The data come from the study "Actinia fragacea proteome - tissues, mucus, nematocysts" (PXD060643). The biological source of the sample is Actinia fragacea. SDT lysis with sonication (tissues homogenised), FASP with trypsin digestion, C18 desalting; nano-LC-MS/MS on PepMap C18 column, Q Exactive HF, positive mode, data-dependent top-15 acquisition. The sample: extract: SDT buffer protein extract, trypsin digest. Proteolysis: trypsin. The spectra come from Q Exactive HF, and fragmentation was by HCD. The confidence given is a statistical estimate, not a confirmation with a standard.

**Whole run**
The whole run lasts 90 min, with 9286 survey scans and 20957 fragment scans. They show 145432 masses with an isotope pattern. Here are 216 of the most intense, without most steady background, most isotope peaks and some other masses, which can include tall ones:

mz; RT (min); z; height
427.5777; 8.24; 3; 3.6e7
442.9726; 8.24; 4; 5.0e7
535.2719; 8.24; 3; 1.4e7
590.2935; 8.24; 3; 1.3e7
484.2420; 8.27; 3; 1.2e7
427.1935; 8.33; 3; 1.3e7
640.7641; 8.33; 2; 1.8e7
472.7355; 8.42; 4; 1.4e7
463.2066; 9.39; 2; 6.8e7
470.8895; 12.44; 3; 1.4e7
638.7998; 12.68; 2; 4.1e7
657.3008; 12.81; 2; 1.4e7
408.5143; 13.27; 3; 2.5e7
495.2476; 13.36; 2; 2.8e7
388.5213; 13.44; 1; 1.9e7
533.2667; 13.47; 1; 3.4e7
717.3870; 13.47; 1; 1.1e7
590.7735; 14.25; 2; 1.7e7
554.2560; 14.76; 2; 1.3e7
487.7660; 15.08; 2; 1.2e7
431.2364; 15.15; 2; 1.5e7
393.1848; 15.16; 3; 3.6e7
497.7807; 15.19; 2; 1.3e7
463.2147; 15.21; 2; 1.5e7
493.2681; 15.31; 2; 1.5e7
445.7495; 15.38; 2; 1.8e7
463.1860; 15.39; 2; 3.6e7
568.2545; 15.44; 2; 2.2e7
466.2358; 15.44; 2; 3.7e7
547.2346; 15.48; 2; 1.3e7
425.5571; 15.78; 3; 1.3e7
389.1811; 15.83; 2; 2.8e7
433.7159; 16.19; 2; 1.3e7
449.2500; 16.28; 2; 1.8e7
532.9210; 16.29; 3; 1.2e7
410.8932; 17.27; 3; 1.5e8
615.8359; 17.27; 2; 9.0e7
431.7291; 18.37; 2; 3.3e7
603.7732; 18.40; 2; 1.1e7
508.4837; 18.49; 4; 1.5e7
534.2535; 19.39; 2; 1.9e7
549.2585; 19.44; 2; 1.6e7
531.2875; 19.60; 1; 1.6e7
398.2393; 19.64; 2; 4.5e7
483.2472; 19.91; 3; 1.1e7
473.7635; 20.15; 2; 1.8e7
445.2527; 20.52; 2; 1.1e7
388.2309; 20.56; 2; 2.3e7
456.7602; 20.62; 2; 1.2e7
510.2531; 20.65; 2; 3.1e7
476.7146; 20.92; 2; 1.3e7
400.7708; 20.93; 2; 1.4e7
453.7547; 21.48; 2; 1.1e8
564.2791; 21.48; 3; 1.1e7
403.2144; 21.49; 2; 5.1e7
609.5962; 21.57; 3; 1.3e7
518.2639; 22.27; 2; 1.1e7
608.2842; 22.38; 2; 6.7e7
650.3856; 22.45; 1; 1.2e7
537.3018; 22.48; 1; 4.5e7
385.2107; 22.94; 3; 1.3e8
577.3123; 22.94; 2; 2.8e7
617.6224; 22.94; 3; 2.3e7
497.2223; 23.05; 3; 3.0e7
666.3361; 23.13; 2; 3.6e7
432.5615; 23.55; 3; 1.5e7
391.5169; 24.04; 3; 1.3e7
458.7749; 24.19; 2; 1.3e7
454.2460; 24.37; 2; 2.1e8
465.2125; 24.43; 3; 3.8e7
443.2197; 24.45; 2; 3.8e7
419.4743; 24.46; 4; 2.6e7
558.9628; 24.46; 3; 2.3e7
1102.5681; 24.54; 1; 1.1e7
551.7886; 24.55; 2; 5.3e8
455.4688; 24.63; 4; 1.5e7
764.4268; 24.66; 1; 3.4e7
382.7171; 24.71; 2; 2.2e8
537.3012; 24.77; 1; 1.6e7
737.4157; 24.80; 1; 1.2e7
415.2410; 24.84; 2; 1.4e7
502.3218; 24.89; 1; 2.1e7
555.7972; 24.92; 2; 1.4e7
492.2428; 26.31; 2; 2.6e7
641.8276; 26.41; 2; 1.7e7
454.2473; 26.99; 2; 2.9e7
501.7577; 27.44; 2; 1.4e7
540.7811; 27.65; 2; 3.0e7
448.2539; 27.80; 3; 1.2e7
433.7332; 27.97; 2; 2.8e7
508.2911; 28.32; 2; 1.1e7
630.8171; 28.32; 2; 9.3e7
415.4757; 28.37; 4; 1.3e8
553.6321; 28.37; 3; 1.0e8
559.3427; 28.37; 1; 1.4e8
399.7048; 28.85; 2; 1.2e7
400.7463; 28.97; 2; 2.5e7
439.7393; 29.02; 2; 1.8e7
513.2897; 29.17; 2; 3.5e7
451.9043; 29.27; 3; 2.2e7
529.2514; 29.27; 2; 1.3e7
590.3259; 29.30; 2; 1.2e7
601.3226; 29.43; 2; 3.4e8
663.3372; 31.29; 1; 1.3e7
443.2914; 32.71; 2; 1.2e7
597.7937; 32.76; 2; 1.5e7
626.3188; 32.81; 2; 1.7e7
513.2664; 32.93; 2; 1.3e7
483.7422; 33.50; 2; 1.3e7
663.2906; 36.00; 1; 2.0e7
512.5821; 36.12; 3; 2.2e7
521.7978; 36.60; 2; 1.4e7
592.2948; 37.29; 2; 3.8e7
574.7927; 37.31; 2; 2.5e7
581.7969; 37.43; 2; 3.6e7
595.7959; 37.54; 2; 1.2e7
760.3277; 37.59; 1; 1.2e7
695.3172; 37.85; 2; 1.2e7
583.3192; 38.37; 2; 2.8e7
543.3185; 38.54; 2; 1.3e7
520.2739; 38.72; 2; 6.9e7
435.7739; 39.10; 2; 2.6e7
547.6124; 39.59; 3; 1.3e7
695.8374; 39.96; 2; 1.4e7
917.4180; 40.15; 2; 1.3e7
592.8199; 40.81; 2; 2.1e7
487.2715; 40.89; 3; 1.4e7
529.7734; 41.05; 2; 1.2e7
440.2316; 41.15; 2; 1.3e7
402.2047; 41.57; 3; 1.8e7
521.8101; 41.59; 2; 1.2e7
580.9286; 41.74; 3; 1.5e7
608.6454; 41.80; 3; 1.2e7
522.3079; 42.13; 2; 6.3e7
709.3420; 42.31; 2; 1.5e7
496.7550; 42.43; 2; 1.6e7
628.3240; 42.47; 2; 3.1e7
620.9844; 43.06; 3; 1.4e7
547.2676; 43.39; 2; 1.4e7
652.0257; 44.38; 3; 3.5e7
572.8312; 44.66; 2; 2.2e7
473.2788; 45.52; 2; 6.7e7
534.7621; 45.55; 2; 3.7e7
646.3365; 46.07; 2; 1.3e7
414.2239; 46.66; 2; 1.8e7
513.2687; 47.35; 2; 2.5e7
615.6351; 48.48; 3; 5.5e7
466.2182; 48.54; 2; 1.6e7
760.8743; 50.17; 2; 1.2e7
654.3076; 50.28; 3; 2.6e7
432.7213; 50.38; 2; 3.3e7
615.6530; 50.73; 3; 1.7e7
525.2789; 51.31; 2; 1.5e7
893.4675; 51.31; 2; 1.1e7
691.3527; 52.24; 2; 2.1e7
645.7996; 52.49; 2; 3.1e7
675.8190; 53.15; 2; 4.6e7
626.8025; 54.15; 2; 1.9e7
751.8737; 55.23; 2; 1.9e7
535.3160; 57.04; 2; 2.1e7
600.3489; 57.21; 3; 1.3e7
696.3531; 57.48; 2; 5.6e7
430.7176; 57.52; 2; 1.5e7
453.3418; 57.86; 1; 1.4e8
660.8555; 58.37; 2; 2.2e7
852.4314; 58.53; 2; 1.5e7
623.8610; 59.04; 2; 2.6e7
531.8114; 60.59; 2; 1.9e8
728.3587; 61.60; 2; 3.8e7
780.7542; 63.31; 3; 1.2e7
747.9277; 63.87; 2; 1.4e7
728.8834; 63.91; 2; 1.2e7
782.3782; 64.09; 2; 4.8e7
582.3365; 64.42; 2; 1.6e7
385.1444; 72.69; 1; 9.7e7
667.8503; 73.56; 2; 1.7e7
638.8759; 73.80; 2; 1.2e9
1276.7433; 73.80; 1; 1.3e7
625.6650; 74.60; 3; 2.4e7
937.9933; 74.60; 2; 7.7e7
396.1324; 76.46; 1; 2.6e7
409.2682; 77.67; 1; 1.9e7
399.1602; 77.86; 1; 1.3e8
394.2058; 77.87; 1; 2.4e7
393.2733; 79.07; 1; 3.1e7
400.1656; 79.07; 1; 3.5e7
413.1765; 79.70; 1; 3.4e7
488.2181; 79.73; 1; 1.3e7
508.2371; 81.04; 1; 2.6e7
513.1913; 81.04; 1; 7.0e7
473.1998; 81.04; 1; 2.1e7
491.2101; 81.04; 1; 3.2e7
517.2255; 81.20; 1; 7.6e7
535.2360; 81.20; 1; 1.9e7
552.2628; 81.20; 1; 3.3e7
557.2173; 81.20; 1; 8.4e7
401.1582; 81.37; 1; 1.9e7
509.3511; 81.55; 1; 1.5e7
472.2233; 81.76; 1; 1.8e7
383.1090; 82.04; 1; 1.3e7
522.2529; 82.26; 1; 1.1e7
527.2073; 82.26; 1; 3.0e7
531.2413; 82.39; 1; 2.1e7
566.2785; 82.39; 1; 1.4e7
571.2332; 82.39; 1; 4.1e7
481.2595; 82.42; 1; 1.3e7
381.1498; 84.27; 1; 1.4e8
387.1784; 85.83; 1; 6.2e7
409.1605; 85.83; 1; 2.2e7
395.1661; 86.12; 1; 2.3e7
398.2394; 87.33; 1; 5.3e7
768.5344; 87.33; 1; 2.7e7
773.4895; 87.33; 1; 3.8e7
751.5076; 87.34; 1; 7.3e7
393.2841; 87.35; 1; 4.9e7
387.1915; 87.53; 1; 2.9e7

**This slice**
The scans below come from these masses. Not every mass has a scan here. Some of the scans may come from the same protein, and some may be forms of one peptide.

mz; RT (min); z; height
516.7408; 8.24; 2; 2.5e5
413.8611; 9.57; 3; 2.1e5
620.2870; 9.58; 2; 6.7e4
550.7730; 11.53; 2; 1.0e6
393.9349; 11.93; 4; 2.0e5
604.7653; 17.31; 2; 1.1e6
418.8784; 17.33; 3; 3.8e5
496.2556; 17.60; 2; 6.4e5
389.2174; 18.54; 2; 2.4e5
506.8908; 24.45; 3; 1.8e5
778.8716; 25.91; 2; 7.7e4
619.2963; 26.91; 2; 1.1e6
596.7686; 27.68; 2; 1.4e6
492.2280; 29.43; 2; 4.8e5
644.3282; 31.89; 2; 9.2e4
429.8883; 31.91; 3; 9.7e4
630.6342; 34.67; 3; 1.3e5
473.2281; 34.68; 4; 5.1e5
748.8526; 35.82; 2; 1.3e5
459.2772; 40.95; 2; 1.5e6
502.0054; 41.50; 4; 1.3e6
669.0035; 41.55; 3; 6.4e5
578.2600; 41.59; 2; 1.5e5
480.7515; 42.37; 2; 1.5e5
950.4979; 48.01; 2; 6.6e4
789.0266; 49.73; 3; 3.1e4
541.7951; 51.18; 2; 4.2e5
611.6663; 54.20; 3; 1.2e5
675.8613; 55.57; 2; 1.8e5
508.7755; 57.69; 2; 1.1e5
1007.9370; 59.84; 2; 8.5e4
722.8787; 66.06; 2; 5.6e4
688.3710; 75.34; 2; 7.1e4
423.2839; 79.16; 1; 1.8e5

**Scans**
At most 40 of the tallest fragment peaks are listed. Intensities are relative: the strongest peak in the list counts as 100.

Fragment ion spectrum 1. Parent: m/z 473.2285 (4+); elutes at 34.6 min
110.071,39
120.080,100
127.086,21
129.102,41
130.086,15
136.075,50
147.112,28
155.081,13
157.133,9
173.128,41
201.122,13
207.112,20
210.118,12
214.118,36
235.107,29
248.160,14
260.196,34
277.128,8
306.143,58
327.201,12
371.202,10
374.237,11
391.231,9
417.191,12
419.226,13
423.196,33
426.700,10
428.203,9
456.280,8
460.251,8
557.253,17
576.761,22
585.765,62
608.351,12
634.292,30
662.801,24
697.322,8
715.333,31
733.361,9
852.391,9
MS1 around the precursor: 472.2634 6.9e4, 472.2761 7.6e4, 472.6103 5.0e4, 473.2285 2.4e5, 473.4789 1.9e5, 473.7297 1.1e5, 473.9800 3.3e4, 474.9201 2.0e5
Possible sequences:
1) YAALFGPGGFGHGGTESHK: very strong
Source protein: Cysteine-rich protein 2-like (LOC116297631, A0A6P8I2K4, Actinia tenebrosa)
Peaks accounted for: {"110.071": "imm. H", "120.080": "imm. F", "127.086": "int(GP-CO)", "129.102": "y1-H2O", "130.086": "y1-NH3", "136.075": "imm. Y", "147.112": "y1", "155.081": "int(GP)", "207.112": "a2", "235.107": "b2", "306.143": "b3", "371.202": "y3", "391.231": "a4", "419.226": "b4", "423.196": "y13+++", "426.700": "y8++", "557.253": "y11++", "576.761": "y12-H2O++", "585.765": "y12++", "634.292": "y13++", "662.801": "y14++", "697.322": "y7-H2O", "715.333": "y7", "852.391": "y8"}

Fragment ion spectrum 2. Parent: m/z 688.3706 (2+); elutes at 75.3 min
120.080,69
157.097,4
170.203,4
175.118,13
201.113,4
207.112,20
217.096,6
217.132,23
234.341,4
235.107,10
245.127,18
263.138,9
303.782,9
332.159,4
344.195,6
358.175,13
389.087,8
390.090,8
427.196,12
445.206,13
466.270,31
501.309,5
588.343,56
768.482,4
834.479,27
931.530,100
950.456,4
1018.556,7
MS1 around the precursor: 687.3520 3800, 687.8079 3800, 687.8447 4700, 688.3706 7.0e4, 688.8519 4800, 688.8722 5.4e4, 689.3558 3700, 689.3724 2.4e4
Possible sequences:
1) [Gln->pyro-Glu]-QVFSPFVSQVVR: very strong
Source protein: Alpha-mannosidase (LOC116289045, A0A6P8HGV7, Actinia tenebrosa)
Peaks accounted for: {"120.080": "imm. F", "175.118": "y1", "207.112": "int(FS-CO)", "217.096": "int(FS-H2O)", "217.132": "int(PF-CO)", "235.107": "int(FS)", "245.127": "int(PF)", "332.159": "int(FSP)", "344.195": "int(PFV)", "358.175": "b3", "427.196": "b4-H2O", "445.206": "b4", "466.270": "y8++", "501.309": "y4", "588.343": "y5", "834.479": "y7", "931.530": "y8", "1018.556": "y9"}

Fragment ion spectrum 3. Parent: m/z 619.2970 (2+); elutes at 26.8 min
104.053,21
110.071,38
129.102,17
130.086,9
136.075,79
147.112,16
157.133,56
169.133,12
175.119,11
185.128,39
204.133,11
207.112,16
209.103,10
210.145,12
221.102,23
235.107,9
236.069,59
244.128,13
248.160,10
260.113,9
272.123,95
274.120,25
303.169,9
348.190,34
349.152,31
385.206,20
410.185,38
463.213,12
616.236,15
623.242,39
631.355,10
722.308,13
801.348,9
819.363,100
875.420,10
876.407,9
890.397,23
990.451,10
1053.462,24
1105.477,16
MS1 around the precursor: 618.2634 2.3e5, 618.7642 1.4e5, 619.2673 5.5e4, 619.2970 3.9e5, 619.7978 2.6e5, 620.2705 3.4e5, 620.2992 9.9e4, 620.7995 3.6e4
Possible sequences:
1) AIYAPVC[Carbamidomethyl]GSDGK: very strong
Source protein: Neurogenic locus notch homolog protein 1-like isoform X1 (LOC116305499, A0A6P8IW82, Actinia tenebrosa)
Peaks accounted for: {"129.102": "y1-H2O", "130.086": "y1-NH3", "136.075": "imm. Y", "147.112": "y1", "157.133": "a2", "185.128": "b2", "204.133": "y2", "207.112": "int(YA-CO)", "235.107": "int(YA)", "348.190": "b3", "410.185": "y8++", "463.213": "y5", "616.236": "int(PVC[Carbamidomethyl]GSD)", "623.242": "y6", "722.308": "y7", "801.348": "y8-H2O", "819.363": "y8", "890.397": "y9", "1053.462": "y10"}

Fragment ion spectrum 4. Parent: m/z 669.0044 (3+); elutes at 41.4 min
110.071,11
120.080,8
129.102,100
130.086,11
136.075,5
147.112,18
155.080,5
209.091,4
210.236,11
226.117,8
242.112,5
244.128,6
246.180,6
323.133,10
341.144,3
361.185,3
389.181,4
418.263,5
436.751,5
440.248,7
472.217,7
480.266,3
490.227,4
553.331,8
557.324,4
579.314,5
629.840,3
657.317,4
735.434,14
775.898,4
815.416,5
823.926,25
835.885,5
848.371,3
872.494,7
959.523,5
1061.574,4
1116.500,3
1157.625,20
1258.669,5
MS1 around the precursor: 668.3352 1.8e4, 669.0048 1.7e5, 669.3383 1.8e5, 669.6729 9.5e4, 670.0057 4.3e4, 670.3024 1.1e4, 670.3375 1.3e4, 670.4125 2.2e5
Possible sequences:
1) DN[Deamidated]KPGSFTPTSHGFLTAVK: strong
Source protein: Uncharacterized protein LOC116294986 (LOC116294986, A0A6P8HTI4, Actinia tenebrosa)
Peaks accounted for: {"110.071": "imm. H", "120.080": "imm. F", "129.102": "y1-H2O", "130.086": "y1-NH3", "147.112": "y1", "155.080": "int(PG)", "242.112": "int(PGS)", "244.128": "int(N[Deamidated]K)", "246.180": "y2", "341.144": "b3-H2O", "389.181": "int(PGSF)", "418.263": "y4", "436.751": "y8++", "480.266": "y9++", "490.227": "int(PGSFT)", "579.314": "y11++", "629.840": "y12++", "735.434": "y7", "815.416": "y16-NH3++", "823.926": "y16++", "835.885": "b16-H2O++", "848.371": "b8", "872.494": "y8", "959.523": "y9", "1157.625": "y11", "1258.669": "y12"}

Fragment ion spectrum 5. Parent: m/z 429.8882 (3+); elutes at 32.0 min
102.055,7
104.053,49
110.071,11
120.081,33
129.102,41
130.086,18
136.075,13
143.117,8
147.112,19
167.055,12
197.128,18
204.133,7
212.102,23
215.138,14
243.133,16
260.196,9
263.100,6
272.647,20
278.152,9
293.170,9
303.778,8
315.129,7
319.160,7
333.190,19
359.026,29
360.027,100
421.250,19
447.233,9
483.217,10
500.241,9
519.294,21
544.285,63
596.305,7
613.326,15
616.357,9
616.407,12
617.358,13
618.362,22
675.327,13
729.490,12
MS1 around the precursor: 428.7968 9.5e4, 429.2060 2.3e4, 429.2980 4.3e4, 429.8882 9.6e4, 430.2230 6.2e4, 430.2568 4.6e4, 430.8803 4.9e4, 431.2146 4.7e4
Possible sequences:
1) GKENALMPNWK: very strong
Source protein: Fumarylacetoacetase (LOC116295459, A0A6P8HUT2, Actinia tenebrosa)
Peaks accounted for: {"102.055": "imm. E", "104.053": "imm. M", "129.102": "y1-H2O", "130.086": "y1-NH3", "147.112": "y1", "272.647": "y4++", "315.129": "int(ENA)", "333.190": "y2", "447.233": "y3", "483.217": "b5-NH3", "500.241": "b5", "544.285": "y4", "596.305": "b6-NH3", "613.326": "b6", "675.327": "y5"}

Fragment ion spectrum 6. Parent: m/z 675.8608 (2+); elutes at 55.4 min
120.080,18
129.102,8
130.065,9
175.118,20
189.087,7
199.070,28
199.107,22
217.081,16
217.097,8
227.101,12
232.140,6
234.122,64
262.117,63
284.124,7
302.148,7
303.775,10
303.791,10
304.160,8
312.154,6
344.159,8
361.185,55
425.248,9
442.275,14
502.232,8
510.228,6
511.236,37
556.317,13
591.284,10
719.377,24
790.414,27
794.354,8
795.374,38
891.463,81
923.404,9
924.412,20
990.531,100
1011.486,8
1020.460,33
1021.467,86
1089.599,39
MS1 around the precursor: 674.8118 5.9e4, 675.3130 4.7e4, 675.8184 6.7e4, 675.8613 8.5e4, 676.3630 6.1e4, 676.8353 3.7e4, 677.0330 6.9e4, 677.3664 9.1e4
Possible sequences:
1) NFVVTAYNPLGR: very strong
Source protein: Alpha-mannosidase (LOC116289045, A0A6P8HGV7, Actinia tenebrosa)
Peaks accounted for: {"120.080": "imm. F", "175.118": "y1", "232.140": "y2", "234.122": "a2", "262.117": "b2", "344.159": "b3-NH3", "361.185": "b3", "425.248": "y4-NH3", "442.275": "y4", "556.317": "y5", "719.377": "y6", "790.414": "y7", "891.463": "y8", "990.531": "y9", "1089.599": "y10"}

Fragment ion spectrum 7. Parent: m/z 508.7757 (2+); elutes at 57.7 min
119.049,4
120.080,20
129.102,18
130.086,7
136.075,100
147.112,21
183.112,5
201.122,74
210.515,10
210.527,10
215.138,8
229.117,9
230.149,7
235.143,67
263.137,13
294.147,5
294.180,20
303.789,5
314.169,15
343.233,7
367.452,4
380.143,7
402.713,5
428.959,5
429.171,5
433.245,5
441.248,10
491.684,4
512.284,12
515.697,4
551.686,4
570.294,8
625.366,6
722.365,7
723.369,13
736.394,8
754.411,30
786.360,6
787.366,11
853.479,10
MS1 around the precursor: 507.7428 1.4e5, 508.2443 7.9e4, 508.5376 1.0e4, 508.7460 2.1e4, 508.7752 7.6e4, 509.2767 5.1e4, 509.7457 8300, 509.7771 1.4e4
Possible sequences:
1) YVEIAFFK: very strong
Source protein: Alpha-mannosidase (LOC116289045, A0A6P8HGV7, Actinia tenebrosa)
Peaks accounted for: {"120.080": "imm. F", "129.102": "y1-H2O", "130.086": "y1-NH3", "136.075": "imm. Y", "147.112": "y1", "201.122": "int(VE-CO)", "229.117": "int(VE)", "235.143": "a2", "263.137": "b2", "294.180": "y2", "314.169": "int(EIA)", "441.248": "y3", "512.284": "y4", "625.366": "y5", "723.369": "b6", "736.394": "y6-H2O", "754.411": "y6", "853.479": "y7"}

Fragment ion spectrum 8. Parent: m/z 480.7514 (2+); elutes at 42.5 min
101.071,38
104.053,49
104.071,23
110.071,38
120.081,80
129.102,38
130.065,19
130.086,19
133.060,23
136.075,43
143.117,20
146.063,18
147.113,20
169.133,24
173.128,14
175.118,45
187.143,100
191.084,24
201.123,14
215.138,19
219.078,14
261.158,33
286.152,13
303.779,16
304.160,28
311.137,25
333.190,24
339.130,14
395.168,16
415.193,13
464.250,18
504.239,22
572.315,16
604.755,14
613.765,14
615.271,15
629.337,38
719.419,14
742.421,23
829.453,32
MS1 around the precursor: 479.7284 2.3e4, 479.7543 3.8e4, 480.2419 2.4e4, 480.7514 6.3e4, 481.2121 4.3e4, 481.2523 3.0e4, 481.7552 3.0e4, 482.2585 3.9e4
Possible sequences:
1) MSLGPAAWK: very strong
Source protein: Fumarylacetoacetase (LOC116295459, A0A6P8HUT2, Actinia tenebrosa)
Peaks accounted for: {"104.053": "imm. M", "129.102": "y1-H2O", "130.086": "y1-NH3", "147.113": "y1", "191.084": "a2", "219.078": "b2", "333.190": "y2", "572.315": "y5", "629.337": "y6", "742.421": "y7", "829.453": "y8"}

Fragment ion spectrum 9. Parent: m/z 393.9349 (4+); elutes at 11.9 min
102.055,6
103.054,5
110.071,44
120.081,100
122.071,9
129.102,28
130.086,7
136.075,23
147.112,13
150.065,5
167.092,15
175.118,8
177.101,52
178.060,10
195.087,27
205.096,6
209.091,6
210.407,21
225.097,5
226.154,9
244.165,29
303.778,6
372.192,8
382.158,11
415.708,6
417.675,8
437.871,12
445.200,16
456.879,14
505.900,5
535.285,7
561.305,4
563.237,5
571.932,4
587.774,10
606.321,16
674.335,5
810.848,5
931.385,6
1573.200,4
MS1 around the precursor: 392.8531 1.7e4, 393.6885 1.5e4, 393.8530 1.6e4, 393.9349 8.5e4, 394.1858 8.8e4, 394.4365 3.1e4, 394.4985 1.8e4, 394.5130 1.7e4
Possible sequences:
1) GFGHGGTESHAYQPK: very strong
Source protein: Cysteine-rich protein 2-like (LOC116297631, A0A6P8I2K4, Actinia tenebrosa)
Peaks accounted for: {"102.055": "imm. E", "110.071": "imm. H", "120.081": "imm. F", "129.102": "y1-H2O", "130.086": "y1-NH3", "136.075": "imm. Y", "147.112": "y1", "167.092": "int(GH-CO)", "177.101": "a2", "195.087": "int(GH)", "205.096": "b2", "225.097": "int(SH)", "226.154": "y2-H2O", "244.165": "y2", "372.192": "y6++", "415.708": "y7++", "437.871": "y12+++", "456.879": "y13+++", "505.900": "y14+++", "535.285": "y4", "587.774": "y11++", "606.321": "y5"}

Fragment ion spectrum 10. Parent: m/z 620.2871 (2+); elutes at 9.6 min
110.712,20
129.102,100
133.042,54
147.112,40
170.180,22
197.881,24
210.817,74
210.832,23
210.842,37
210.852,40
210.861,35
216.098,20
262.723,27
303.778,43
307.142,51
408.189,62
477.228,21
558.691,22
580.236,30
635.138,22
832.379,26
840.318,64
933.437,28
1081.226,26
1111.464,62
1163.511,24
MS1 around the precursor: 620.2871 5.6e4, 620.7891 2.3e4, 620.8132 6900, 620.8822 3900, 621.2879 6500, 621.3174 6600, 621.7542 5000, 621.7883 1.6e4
Possible sequences:
1) KGTIMEGDTC[Carbamidomethyl]K: very strong
Source protein: Neurogenic locus notch homolog protein 1-like isoform X1 (LOC116305499, A0A6P8IW82, Actinia tenebrosa)
Peaks accounted for: {"129.102": "y1-H2O", "133.042": "imm. C(cam)", "147.112": "y1", "307.142": "y2", "408.189": "y3", "580.236": "y5", "832.379": "b8", "840.318": "y7", "933.437": "b9", "1111.464": "y10"}

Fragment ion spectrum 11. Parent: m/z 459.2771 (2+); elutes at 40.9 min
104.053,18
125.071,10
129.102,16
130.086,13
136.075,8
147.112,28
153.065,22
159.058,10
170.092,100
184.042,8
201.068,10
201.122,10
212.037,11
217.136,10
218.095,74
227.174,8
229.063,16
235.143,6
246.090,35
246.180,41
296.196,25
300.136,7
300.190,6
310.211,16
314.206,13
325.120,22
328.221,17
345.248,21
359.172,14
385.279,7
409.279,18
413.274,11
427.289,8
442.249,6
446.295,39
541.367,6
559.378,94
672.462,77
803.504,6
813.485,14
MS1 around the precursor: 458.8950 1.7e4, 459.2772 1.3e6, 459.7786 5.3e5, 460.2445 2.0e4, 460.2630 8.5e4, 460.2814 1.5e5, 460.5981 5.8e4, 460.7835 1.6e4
Possible sequences:
1) NMILTVVK: very strong
Source protein: Neurogenic locus notch homolog protein 1-like isoform X1 (LOC116305499, A0A6P8IW82, Actinia tenebrosa)
Peaks accounted for: {"104.053": "imm. M", "129.102": "y1-H2O", "130.086": "y1-NH3", "147.112": "y1", "201.122": "int(TV)", "218.095": "a2", "227.174": "int(IL)", "229.063": "b2-NH3", "246.090": "b2", "246.180": "y2", "296.196": "int(LTV-H2O)", "300.190": "int(TVV)", "314.206": "int(LTV)", "328.221": "y3-NH3", "345.248": "y3", "359.172": "b3", "413.274": "int(LTVV)", "427.289": "int(ILTV)", "446.295": "y4", "541.367": "y5-H2O", "559.378": "y5", "672.462": "y6", "803.504": "y7"}

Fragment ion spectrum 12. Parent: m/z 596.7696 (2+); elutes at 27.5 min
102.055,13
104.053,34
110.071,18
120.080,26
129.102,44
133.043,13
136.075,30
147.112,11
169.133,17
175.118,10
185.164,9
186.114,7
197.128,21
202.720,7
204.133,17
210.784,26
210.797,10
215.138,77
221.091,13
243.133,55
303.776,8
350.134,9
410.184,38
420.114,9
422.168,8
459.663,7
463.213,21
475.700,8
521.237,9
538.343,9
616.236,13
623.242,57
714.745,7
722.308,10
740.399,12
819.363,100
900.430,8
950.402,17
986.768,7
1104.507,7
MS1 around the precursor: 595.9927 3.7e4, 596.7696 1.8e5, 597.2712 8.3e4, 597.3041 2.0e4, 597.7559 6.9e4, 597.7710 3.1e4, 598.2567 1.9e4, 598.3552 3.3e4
Possible sequences:
1) ELMPVC[Carbamidomethyl]GSDGK: very strong
Source protein: Neurogenic locus notch homolog protein 1-like isoform X1 (LOC116305499, A0A6P8IW82, Actinia tenebrosa)
Peaks accounted for: {"102.055": "a1", "104.053": "imm. M", "129.102": "y1-H2O", "133.043": "imm. C(cam)", "147.112": "y1", "169.133": "int(PV-CO)", "197.128": "int(PV)", "204.133": "y2", "215.138": "a2", "243.133": "b2", "410.184": "y8++", "420.114": "int(C[Carbamidomethyl]GSD)", "463.213": "y5", "475.700": "y9++", "616.236": "int(PVC[Carbamidomethyl]GSD)", "623.242": "y6", "722.308": "y7", "819.363": "y8", "950.402": "y9"}

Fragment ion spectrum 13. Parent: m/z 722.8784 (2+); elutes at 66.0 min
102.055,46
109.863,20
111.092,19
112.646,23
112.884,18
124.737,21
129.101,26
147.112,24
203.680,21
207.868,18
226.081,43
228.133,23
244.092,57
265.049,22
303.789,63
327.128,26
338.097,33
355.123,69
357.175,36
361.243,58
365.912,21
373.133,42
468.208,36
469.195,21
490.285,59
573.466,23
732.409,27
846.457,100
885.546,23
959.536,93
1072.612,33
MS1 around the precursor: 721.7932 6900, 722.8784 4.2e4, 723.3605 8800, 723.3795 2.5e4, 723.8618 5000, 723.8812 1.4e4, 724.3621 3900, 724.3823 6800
Possible sequences:
1) ENELLNEIETLK: very strong
Source protein: MICOS complex subunit MIC19-like (LOC116301445, A0A6P8IIK0, Actinia tenebrosa)
Peaks accounted for: {"102.055": "a1", "129.101": "y1-H2O", "147.112": "y1", "226.081": "b2-H2O", "228.133": "int(LN)", "244.092": "b2", "355.123": "b3-H2O", "357.175": "int(NEL)", "361.243": "y3", "373.133": "b3", "468.208": "b4-H2O", "469.195": "b4-NH3", "490.285": "y4", "732.409": "y6", "846.457": "y7", "959.536": "y8", "1072.612": "y9"}

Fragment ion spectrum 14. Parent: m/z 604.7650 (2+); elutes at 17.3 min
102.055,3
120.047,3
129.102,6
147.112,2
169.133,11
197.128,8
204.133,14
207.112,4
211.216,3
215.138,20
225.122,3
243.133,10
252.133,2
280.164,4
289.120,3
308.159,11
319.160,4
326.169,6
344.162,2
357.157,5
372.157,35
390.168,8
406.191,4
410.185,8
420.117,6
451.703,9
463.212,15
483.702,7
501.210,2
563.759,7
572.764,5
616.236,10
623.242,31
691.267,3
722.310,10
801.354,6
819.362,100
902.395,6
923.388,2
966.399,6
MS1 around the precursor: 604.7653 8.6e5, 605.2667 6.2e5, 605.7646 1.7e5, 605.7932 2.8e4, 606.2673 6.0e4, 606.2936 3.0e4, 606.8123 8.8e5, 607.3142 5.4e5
Compared with scan 12, this peptide measures about 15.99 Da heavier. Shared peaks include scan 12's b2, y1, y2, y5, y6, y7, y8 and y8++. Moved by the same mass, divided by the ion's charge: scan 12's y9 to 966.399, y9++ to 483.702.
Possible sequences:
1) ELM[Oxidation]PVC[Carbamidomethyl]GSDGK: very strong
Source protein: Neurogenic locus notch homolog protein 1-like isoform X1 (LOC116305499, A0A6P8IW82, Actinia tenebrosa)
Peaks accounted for: {"102.055": "a1", "129.102": "y1-H2O", "147.112": "y1", "169.133": "int(PV-CO)", "197.128": "int(PV)", "204.133": "y2", "215.138": "a2", "225.122": "b2-H2O", "243.133": "b2", "319.160": "y3", "326.169": "b3-CH4SO", "344.162": "int(M[Oxidation]PV)", "357.157": "int(PVC[Carbamidomethyl])", "372.157": "b3-H2O", "390.168": "b3", "406.191": "y4", "410.185": "y8++", "420.117": "int(C[Carbamidomethyl]GSD)", "451.703": "y9-CH4SO++", "463.212": "y5", "483.702": "y9++", "501.210": "int(PVC[Carbamidomethyl]GS)", "572.764": "p-CH4SO++", "616.236": "int(PVC[Carbamidomethyl]GSD)", "623.242": "y6", "722.310": "y7", "801.354": "y8-H2O", "819.362": "y8", "902.395": "y9-CH4SO", "966.399": "y9"}

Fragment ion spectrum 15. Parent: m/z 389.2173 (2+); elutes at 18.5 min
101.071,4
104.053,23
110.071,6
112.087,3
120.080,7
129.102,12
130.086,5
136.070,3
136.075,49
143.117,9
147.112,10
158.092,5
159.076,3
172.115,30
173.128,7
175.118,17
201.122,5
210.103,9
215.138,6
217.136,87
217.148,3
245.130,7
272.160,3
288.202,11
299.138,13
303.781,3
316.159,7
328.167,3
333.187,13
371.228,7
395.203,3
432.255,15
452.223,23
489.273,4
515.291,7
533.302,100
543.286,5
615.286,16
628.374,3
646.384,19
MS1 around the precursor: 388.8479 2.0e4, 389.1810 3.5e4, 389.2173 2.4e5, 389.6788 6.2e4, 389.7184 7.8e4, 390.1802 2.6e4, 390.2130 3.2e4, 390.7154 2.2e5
Possible sequences:
1) MITVASR: very strong
Source protein: Neurogenic locus notch homolog protein 1-like isoform X1 (LOC116305499, A0A6P8IW82, Actinia tenebrosa)
Peaks accounted for: {"104.053": "imm. M", "112.087": "imm. R-NH3", "158.092": "y1-NH3", "159.076": "int(AS)", "173.128": "int(TV-CO)", "175.118": "y1", "201.122": "int(TV)", "215.138": "int(IT)", "217.136": "a2", "245.130": "b2", "272.160": "int(TVA)", "316.159": "y3-NH3", "328.167": "b3-H2O", "333.187": "y3", "432.255": "y4", "515.291": "y5-H2O", "533.302": "y5", "628.374": "y6-H2O", "646.384": "y6"}

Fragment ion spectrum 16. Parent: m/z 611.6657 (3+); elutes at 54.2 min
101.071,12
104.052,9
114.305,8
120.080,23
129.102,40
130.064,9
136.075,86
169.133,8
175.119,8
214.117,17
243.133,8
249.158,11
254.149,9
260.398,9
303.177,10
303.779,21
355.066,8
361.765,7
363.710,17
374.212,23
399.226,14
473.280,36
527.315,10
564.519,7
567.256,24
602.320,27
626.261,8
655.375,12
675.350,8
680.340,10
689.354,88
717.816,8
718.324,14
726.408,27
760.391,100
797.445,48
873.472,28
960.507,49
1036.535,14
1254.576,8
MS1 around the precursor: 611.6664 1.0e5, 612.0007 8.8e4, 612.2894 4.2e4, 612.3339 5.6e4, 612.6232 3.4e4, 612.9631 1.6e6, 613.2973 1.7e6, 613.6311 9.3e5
Possible sequences:
1) KADVLQAAYLASEVAQR: very strong
Source protein: Proliferation-associated protein 2G4-like (LOC116288113, A0A6P8HDR9, Actinia tenebrosa)
Peaks accounted for: {"101.071": "imm. Q", "136.075": "imm. Y", "175.119": "y1", "303.177": "y2", "363.710": "b7++", "374.212": "y3", "399.226": "b8++", "473.280": "y4", "527.315": "b5", "602.320": "y5", "655.375": "b6", "689.354": "y6", "726.408": "b7", "760.391": "y7", "797.445": "b8", "873.472": "y8", "960.507": "b9", "1036.535": "y9"}

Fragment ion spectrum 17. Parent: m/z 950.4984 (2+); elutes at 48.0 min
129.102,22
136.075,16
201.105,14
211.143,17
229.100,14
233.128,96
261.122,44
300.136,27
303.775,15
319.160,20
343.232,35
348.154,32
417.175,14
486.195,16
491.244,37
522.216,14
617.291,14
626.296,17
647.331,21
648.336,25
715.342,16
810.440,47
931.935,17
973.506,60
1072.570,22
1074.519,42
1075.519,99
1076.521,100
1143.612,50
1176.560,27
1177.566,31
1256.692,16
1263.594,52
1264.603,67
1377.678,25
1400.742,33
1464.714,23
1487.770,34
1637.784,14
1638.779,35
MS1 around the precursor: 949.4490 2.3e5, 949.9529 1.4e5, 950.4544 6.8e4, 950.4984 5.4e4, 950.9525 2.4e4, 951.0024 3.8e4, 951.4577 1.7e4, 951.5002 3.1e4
Possible sequences:
1) IPMASGSIAVYGPQGQPVK: very strong
Source protein: Alpha-mannosidase (LOC116289045, A0A6P8HGV7, Actinia tenebrosa)
Peaks accounted for: {"129.102": "y1-H2O", "136.075": "imm. Y", "211.143": "b2", "300.136": "int(PMA)", "343.232": "y3", "626.296": "b7-H2O", "810.440": "y8", "973.506": "y9", "1072.570": "y10", "1143.612": "y11", "1256.692": "y12", "1400.742": "y14", "1487.770": "y15", "1637.784": "b17-NH3"}

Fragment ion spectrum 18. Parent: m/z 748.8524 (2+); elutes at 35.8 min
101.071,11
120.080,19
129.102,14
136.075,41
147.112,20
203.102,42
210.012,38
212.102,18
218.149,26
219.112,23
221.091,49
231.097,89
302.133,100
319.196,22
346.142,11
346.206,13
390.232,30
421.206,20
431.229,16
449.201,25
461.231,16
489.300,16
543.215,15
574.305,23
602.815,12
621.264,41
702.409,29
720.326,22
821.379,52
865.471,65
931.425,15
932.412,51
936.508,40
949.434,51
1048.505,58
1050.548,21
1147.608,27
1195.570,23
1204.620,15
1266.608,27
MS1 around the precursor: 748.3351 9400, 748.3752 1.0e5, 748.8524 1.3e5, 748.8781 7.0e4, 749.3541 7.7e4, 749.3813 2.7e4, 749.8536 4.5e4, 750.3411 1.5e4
Possible sequences:
1) TEAFVQTVC[Carbamidomethyl]DQAK: very strong
Source protein: a variant or close relative of Alpha-mannosidase (LOC116289045, A0A6P8HGV7, Actinia tenebrosa)
Peaks accounted for: {"101.071": "imm. Q", "120.080": "imm. F", "129.102": "y1-H2O", "147.112": "y1", "203.102": "a2", "218.149": "y2", "219.112": "int(AF)", "231.097": "b2", "302.133": "b3", "346.206": "y3", "421.206": "a4", "449.201": "b4", "461.231": "y4", "621.264": "y5", "720.326": "y6", "821.379": "y7", "931.425": "y8-H2O", "932.412": "y8-NH3", "949.434": "y8", "1048.505": "y9", "1195.570": "y10", "1266.608": "y11"}

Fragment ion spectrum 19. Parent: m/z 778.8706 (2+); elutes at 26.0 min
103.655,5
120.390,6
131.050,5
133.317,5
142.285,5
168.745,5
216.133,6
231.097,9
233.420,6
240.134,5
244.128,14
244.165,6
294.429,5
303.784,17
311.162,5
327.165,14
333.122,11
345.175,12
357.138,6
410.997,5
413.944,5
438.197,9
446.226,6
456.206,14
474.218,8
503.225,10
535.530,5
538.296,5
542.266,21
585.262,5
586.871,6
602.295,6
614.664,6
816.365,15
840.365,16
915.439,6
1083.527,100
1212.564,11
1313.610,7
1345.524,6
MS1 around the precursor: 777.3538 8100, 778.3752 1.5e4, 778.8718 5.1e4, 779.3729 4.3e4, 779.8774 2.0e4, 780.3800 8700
Possible sequences:
1) SGVTEPAVN[Deamidated]AEQEPK: weak
2) SGVTEPAVNAEQ[Deamidated]EPK: very weak
Localization is not certain.
Source protein: Neurofilament heavy polypeptide-like (LOC116292347, A0A6P8HI19, Actinia tenebrosa)
Peaks accounted for (top candidate): {"216.133": "a3", "231.097": "int(TE)", "244.128": "b3", "244.165": "y2", "327.165": "b4-H2O", "345.175": "b4", "446.226": "a5", "456.206": "b5-H2O", "474.218": "b5", "542.266": "y10++", "816.365": "y7", "915.439": "y8", "1083.527": "y10", "1212.564": "y11"}

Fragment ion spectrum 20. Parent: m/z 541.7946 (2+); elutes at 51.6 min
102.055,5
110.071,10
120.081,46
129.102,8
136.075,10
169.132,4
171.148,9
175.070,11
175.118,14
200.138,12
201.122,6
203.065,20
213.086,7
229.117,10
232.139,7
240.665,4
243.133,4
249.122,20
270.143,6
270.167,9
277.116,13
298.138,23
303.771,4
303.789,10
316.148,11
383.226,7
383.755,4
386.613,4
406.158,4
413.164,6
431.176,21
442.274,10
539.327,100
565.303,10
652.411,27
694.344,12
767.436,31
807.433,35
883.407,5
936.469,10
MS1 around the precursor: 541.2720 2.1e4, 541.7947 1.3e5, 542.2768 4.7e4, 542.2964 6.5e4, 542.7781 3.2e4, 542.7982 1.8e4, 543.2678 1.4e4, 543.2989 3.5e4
Possible sequences:
1) DSLDLPPIGR: very strong
Source protein: Neurogenic locus notch homolog protein 1-like isoform X1 (LOC116305499, A0A6P8IW82, Actinia tenebrosa)
Peaks accounted for: {"175.070": "a2", "175.118": "y1", "201.122": "int(SL)", "203.065": "b2", "229.117": "int(LD)", "232.139": "y2", "270.167": "y5++", "298.138": "b3-H2O", "316.148": "b3", "413.164": "b4-H2O", "431.176": "b4", "442.274": "y4", "539.327": "y5", "652.411": "y6", "767.436": "y7"}

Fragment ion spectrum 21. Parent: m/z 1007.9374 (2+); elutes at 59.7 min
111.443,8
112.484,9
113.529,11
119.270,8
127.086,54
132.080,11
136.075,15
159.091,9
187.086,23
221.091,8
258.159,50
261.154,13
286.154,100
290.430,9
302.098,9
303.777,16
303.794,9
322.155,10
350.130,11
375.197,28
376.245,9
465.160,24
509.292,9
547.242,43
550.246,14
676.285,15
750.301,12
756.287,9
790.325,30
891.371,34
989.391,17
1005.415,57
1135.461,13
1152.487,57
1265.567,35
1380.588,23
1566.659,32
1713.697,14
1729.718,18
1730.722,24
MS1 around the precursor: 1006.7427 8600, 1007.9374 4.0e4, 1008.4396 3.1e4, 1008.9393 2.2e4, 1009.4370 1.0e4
Possible sequences:
1) VWYGEDLFNTNEGDNGGK: very strong
Source protein: Uncharacterized protein LOC116294986 (LOC116294986, A0A6P8HTI4, Actinia tenebrosa)
Peaks accounted for: {"136.075": "imm. Y", "159.091": "imm. W", "221.091": "int(YG)", "258.159": "a2", "261.154": "y3", "286.154": "b2", "302.098": "int(GED)", "350.130": "int(YGE)", "375.197": "y4", "465.160": "int(YGED)", "547.242": "y6", "676.285": "y7", "750.301": "b6", "790.325": "y8", "891.371": "y9", "1005.415": "y10", "1135.461": "y11-NH3", "1152.487": "y11", "1265.567": "y12", "1380.588": "y13", "1566.659": "y15", "1729.718": "y16", "1730.722": "y16 isotope"}

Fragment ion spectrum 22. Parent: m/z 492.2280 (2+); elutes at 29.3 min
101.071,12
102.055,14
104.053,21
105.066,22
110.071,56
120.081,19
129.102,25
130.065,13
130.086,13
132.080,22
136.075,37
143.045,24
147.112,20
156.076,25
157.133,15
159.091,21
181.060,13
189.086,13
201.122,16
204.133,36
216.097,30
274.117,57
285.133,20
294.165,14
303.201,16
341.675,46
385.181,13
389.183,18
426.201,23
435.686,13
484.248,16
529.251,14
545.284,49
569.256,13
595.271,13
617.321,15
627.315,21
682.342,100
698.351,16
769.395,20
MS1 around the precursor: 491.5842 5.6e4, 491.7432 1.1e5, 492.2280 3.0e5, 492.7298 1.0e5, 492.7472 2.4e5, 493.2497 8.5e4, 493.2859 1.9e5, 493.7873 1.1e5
Possible sequences:
1) DWHRPC[Carbamidomethyl]L: strong
Source protein: Cysteine-rich protein 2-like (LOC116297631, A0A6P8I2K4, Actinia tenebrosa)
Peaks accounted for: {"110.071": "imm. H", "159.091": "imm. W", "274.117": "a2", "341.675": "y5++", "389.183": "y3", "426.201": "y6-NH3++", "545.284": "y4", "595.271": "b4", "682.342": "y5"}

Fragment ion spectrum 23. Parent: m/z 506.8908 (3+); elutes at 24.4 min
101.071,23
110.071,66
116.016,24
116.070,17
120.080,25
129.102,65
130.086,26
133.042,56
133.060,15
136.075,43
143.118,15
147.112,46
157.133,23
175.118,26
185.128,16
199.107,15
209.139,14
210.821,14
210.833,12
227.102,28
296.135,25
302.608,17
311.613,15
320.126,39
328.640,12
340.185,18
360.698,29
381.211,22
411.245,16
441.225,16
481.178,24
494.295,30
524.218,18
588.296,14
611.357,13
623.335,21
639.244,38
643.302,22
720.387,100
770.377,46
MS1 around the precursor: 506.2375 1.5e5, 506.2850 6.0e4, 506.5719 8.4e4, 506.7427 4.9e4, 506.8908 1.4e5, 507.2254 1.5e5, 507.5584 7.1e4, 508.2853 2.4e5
Possible sequences:
1) SAHGGNDC[Carbamidomethyl]PELSFK: very strong
Source protein: Hemicentin-1-like (LOC116297261, A0A6P8I0R0, Actinia tenebrosa)
Peaks accounted for: {"110.071": "imm. H", "120.080": "imm. F", "129.102": "y1-H2O", "130.086": "y1-NH3", "133.042": "imm. C(cam)", "147.112": "y1", "199.107": "int(PE-CO)", "227.102": "int(PE)", "296.135": "b3", "311.613": "b7-NH3++", "320.126": "b7++", "340.185": "int(PEL)", "360.698": "y6++", "381.211": "y3", "494.295": "y4", "524.218": "b6", "623.335": "y5", "639.244": "b7", "720.387": "y6"}

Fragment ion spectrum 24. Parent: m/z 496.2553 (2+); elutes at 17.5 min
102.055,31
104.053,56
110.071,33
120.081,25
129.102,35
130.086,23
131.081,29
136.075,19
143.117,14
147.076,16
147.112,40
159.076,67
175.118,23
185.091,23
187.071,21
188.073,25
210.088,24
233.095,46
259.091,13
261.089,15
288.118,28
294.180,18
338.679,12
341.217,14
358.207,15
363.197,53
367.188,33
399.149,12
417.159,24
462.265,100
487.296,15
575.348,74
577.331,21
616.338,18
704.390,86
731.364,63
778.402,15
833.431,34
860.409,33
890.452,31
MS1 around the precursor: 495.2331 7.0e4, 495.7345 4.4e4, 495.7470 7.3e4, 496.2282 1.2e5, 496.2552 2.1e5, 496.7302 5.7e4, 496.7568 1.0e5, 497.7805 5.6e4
Possible sequences:
1) TGEEIVSTR: very strong
Source protein: Neurogenic locus notch homolog protein 1-like isoform X1 (LOC116305499, A0A6P8IW82, Actinia tenebrosa)
Peaks accounted for: {"102.055": "imm. E", "131.081": "a2", "159.076": "b2", "175.118": "y1", "187.071": "int(GE)", "259.091": "int(EE)", "288.118": "b3", "363.197": "y3", "399.149": "b4-H2O", "417.159": "b4", "462.265": "y4", "575.348": "y5", "704.390": "y6", "833.431": "y7", "890.452": "y8"}

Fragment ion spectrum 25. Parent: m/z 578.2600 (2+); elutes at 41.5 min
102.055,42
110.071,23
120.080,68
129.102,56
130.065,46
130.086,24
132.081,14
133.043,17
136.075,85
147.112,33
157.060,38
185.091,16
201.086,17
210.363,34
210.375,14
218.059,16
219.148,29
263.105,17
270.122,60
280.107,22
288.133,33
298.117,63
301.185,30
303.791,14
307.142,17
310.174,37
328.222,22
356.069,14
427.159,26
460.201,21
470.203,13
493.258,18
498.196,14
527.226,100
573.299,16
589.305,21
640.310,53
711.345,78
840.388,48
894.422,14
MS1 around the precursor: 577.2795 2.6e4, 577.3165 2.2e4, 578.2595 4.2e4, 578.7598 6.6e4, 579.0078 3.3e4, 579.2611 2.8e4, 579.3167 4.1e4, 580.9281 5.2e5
Possible sequences:
1) EWEALGC[Carbamidomethyl]YK: very strong
Source protein: Hemicentin-1-like (LOC116297261, A0A6P8I0R0, Actinia tenebrosa)
Peaks accounted for: {"102.055": "a1", "129.102": "y1-H2O", "130.086": "y1-NH3", "133.043": "imm. C(cam)", "136.075": "imm. Y", "147.112": "y1", "201.086": "int(EA)", "218.059": "int(GC[Carbamidomethyl])", "288.133": "a2", "298.117": "b2-H2O", "310.174": "y2", "427.159": "b3-H2O", "470.203": "y3", "498.196": "b4-H2O", "527.226": "y4", "640.310": "y5", "711.345": "y6", "840.388": "y7"}

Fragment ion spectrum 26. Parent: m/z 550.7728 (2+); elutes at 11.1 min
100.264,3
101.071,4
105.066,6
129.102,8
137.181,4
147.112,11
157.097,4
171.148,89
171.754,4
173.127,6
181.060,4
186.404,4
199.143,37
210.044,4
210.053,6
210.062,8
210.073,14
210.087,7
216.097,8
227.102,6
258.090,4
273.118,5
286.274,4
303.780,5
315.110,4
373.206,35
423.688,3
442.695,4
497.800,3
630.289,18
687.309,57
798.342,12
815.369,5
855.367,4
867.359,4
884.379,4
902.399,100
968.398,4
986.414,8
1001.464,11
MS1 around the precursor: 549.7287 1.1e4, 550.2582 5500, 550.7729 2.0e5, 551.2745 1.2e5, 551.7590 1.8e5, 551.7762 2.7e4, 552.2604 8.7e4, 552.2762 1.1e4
Possible sequences:
1) VVSQGPC[Carbamidomethyl]PEK: very strong
Source protein: Neurogenic locus notch homolog protein 1-like isoform X1 (LOC116305499, A0A6P8IW82, Actinia tenebrosa)
Peaks accounted for: {"101.071": "imm. Q", "129.102": "y1-H2O", "147.112": "y1", "171.148": "a2", "199.143": "b2", "216.097": "int(SQ)", "227.102": "int(PE)", "258.090": "int(PC[Carbamidomethyl])", "273.118": "int(SQG)", "315.110": "int(GPC[Carbamidomethyl])", "373.206": "y3", "442.695": "y8-H2O++", "630.289": "y5", "687.309": "y6", "798.342": "y7-NH3", "815.369": "y7", "902.399": "y8", "1001.464": "y9"}

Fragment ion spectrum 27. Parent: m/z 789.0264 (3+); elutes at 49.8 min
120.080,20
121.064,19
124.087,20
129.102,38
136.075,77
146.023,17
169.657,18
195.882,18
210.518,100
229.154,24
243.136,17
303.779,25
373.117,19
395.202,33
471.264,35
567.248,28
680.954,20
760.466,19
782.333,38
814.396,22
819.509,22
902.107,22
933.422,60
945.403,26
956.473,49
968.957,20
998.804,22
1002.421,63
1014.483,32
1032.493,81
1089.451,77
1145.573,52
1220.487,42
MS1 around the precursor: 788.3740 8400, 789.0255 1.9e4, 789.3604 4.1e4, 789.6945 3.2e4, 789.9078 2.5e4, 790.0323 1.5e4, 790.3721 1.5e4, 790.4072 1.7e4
Possible sequences:
1) KFLQDGDEVIMSGYSQGDGYR: strong
Source protein: Fumarylacetoacetase (LOC116295459, A0A6P8HUT2, Actinia tenebrosa)
Peaks accounted for: {"120.080": "imm. F", "136.075": "imm. Y", "395.202": "y3", "567.248": "y5", "782.333": "y7", "933.422": "b8", "945.403": "y8", "1002.421": "y9", "1014.483": "b9-H2O", "1032.493": "b9", "1089.451": "y10", "1145.573": "b10", "1220.487": "y11"}

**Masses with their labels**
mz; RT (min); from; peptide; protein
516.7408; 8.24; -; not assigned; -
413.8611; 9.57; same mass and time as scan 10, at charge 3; KGTIMEGDTC[Carbamidomethyl]K; Neurogenic locus notch homolog protein 1-like isoform X1 (A0A6P8IW82)
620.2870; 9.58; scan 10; KGTIMEGDTC[Carbamidomethyl]K; Neurogenic locus notch homolog protein 1-like isoform X1 (A0A6P8IW82)
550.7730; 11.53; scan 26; VVSQGPC[Carbamidomethyl]PEK; Neurogenic locus notch homolog protein 1-like isoform X1 (A0A6P8IW82)
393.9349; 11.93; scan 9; GFGHGGTESHAYQPK; Cysteine-rich protein 2-like (A0A6P8I2K4)
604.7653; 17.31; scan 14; ELM[Oxidation]PVC[Carbamidomethyl]GSDGK; Neurogenic locus notch homolog protein 1-like isoform X1 (A0A6P8IW82)
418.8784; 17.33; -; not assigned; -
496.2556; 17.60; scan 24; TGEEIVSTR; Neurogenic locus notch homolog protein 1-like isoform X1 (A0A6P8IW82)
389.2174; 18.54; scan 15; MITVASR; Neurogenic locus notch homolog protein 1-like isoform X1 (A0A6P8IW82)
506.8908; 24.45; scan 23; SAHGGNDC[Carbamidomethyl]PELSFK; Hemicentin-1-like (A0A6P8I0R0)
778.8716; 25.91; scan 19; SGVTEPAVN[Deamidated]AEQEPK (site uncertain); Neurofilament heavy polypeptide-like (A0A6P8HI19)
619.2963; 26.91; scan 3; AIYAPVC[Carbamidomethyl]GSDGK; Neurogenic locus notch homolog protein 1-like isoform X1 (A0A6P8IW82)
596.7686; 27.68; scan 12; ELMPVC[Carbamidomethyl]GSDGK; Neurogenic locus notch homolog protein 1-like isoform X1 (A0A6P8IW82)
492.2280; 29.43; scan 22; DWHRPC[Carbamidomethyl]L; Cysteine-rich protein 2-like (A0A6P8I2K4)
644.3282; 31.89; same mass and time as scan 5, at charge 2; GKENALMPNWK; Fumarylacetoacetase (A0A6P8HUT2)
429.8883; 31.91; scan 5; GKENALMPNWK; Fumarylacetoacetase (A0A6P8HUT2)
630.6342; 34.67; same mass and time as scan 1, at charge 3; YAALFGPGGFGHGGTESHK; Cysteine-rich protein 2-like (A0A6P8I2K4)
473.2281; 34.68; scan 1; YAALFGPGGFGHGGTESHK; Cysteine-rich protein 2-like (A0A6P8I2K4)
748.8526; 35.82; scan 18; TEAFVQTVC[Carbamidomethyl]DQAK; a variant or close relative of Alpha-mannosidase (A0A6P8HGV7)
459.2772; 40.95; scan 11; NMILTVVK; Neurogenic locus notch homolog protein 1-like isoform X1 (A0A6P8IW82)
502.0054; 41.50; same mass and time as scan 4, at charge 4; DN[Deamidated]KPGSFTPTSHGFLTAVK; Uncharacterized protein LOC116294986 (A0A6P8HTI4)
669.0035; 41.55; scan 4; DN[Deamidated]KPGSFTPTSHGFLTAVK; Uncharacterized protein LOC116294986 (A0A6P8HTI4)
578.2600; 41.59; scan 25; EWEALGC[Carbamidomethyl]YK; Hemicentin-1-like (A0A6P8I0R0)
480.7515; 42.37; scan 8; MSLGPAAWK; Fumarylacetoacetase (A0A6P8HUT2)
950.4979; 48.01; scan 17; IPMASGSIAVYGPQGQPVK; Alpha-mannosidase (A0A6P8HGV7)
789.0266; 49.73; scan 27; KFLQDGDEVIMSGYSQGDGYR; Fumarylacetoacetase (A0A6P8HUT2)
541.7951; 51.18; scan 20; DSLDLPPIGR; Neurogenic locus notch homolog protein 1-like isoform X1 (A0A6P8IW82)
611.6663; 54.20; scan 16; KADVLQAAYLASEVAQR; Proliferation-associated protein 2G4-like (A0A6P8HDR9)
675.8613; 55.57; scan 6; NFVVTAYNPLGR; Alpha-mannosidase (A0A6P8HGV7)
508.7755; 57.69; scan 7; YVEIAFFK; Alpha-mannosidase (A0A6P8HGV7)
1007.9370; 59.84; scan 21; VWYGEDLFNTNEGDNGGK; Uncharacterized protein LOC116294986 (A0A6P8HTI4)
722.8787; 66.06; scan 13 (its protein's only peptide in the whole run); ENELLNEIETLK; MICOS complex subunit MIC19-like (A0A6P8IIK0) (rests on one peptide)
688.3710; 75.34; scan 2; [Gln->pyro-Glu]-QVFSPFVSQVVR; Alpha-mannosidase (A0A6P8HGV7)
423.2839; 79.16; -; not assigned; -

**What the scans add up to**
- Scans 1, 9 and 22: 3 peptides of Cysteine-rich protein 2-like (LOC116297631, A0A6P8I2K4, Actinia tenebrosa). These scans cover residues 23-29, 65-79 and 138-156 of its 157 residues.
- Scans 2, 6, 7, 17 and 18: 5 peptides of Alpha-mannosidase (LOC116289045, A0A6P8HGV7, Actinia tenebrosa) or of its close relatives.
- Scans 3, 10, 11, 12, 14, 15, 20, 24 and 26: 8 peptides of Neurogenic locus notch homolog protein 1-like isoform X1 (LOC116305499, A0A6P8IW82, Actinia tenebrosa). These scans cover residues 1120-1128, 1154-1163, 1272-1278, 1422-1429, 1513-1523, 1567-1577, 1645-1656 and 1677-1686 of its 2347 residues.
- Scans 4 and 21: 2 peptides of Uncharacterized protein LOC116294986 (LOC116294986, A0A6P8HTI4, Actinia tenebrosa). These scans cover residues 44-62 and 160-177 of its 187 residues.
- Scans 5, 8 and 27: 3 peptides of Fumarylacetoacetase (LOC116295459, A0A6P8HUT2, Actinia tenebrosa). These scans cover residues 71-79, 143-153 and 382-402 of its 418 residues.
- Scans 23 and 25: 2 peptides of Hemicentin-1-like (LOC116297261, A0A6P8I0R0, Actinia tenebrosa). These scans cover residues 21-29 and 638-651 of its 1064 residues.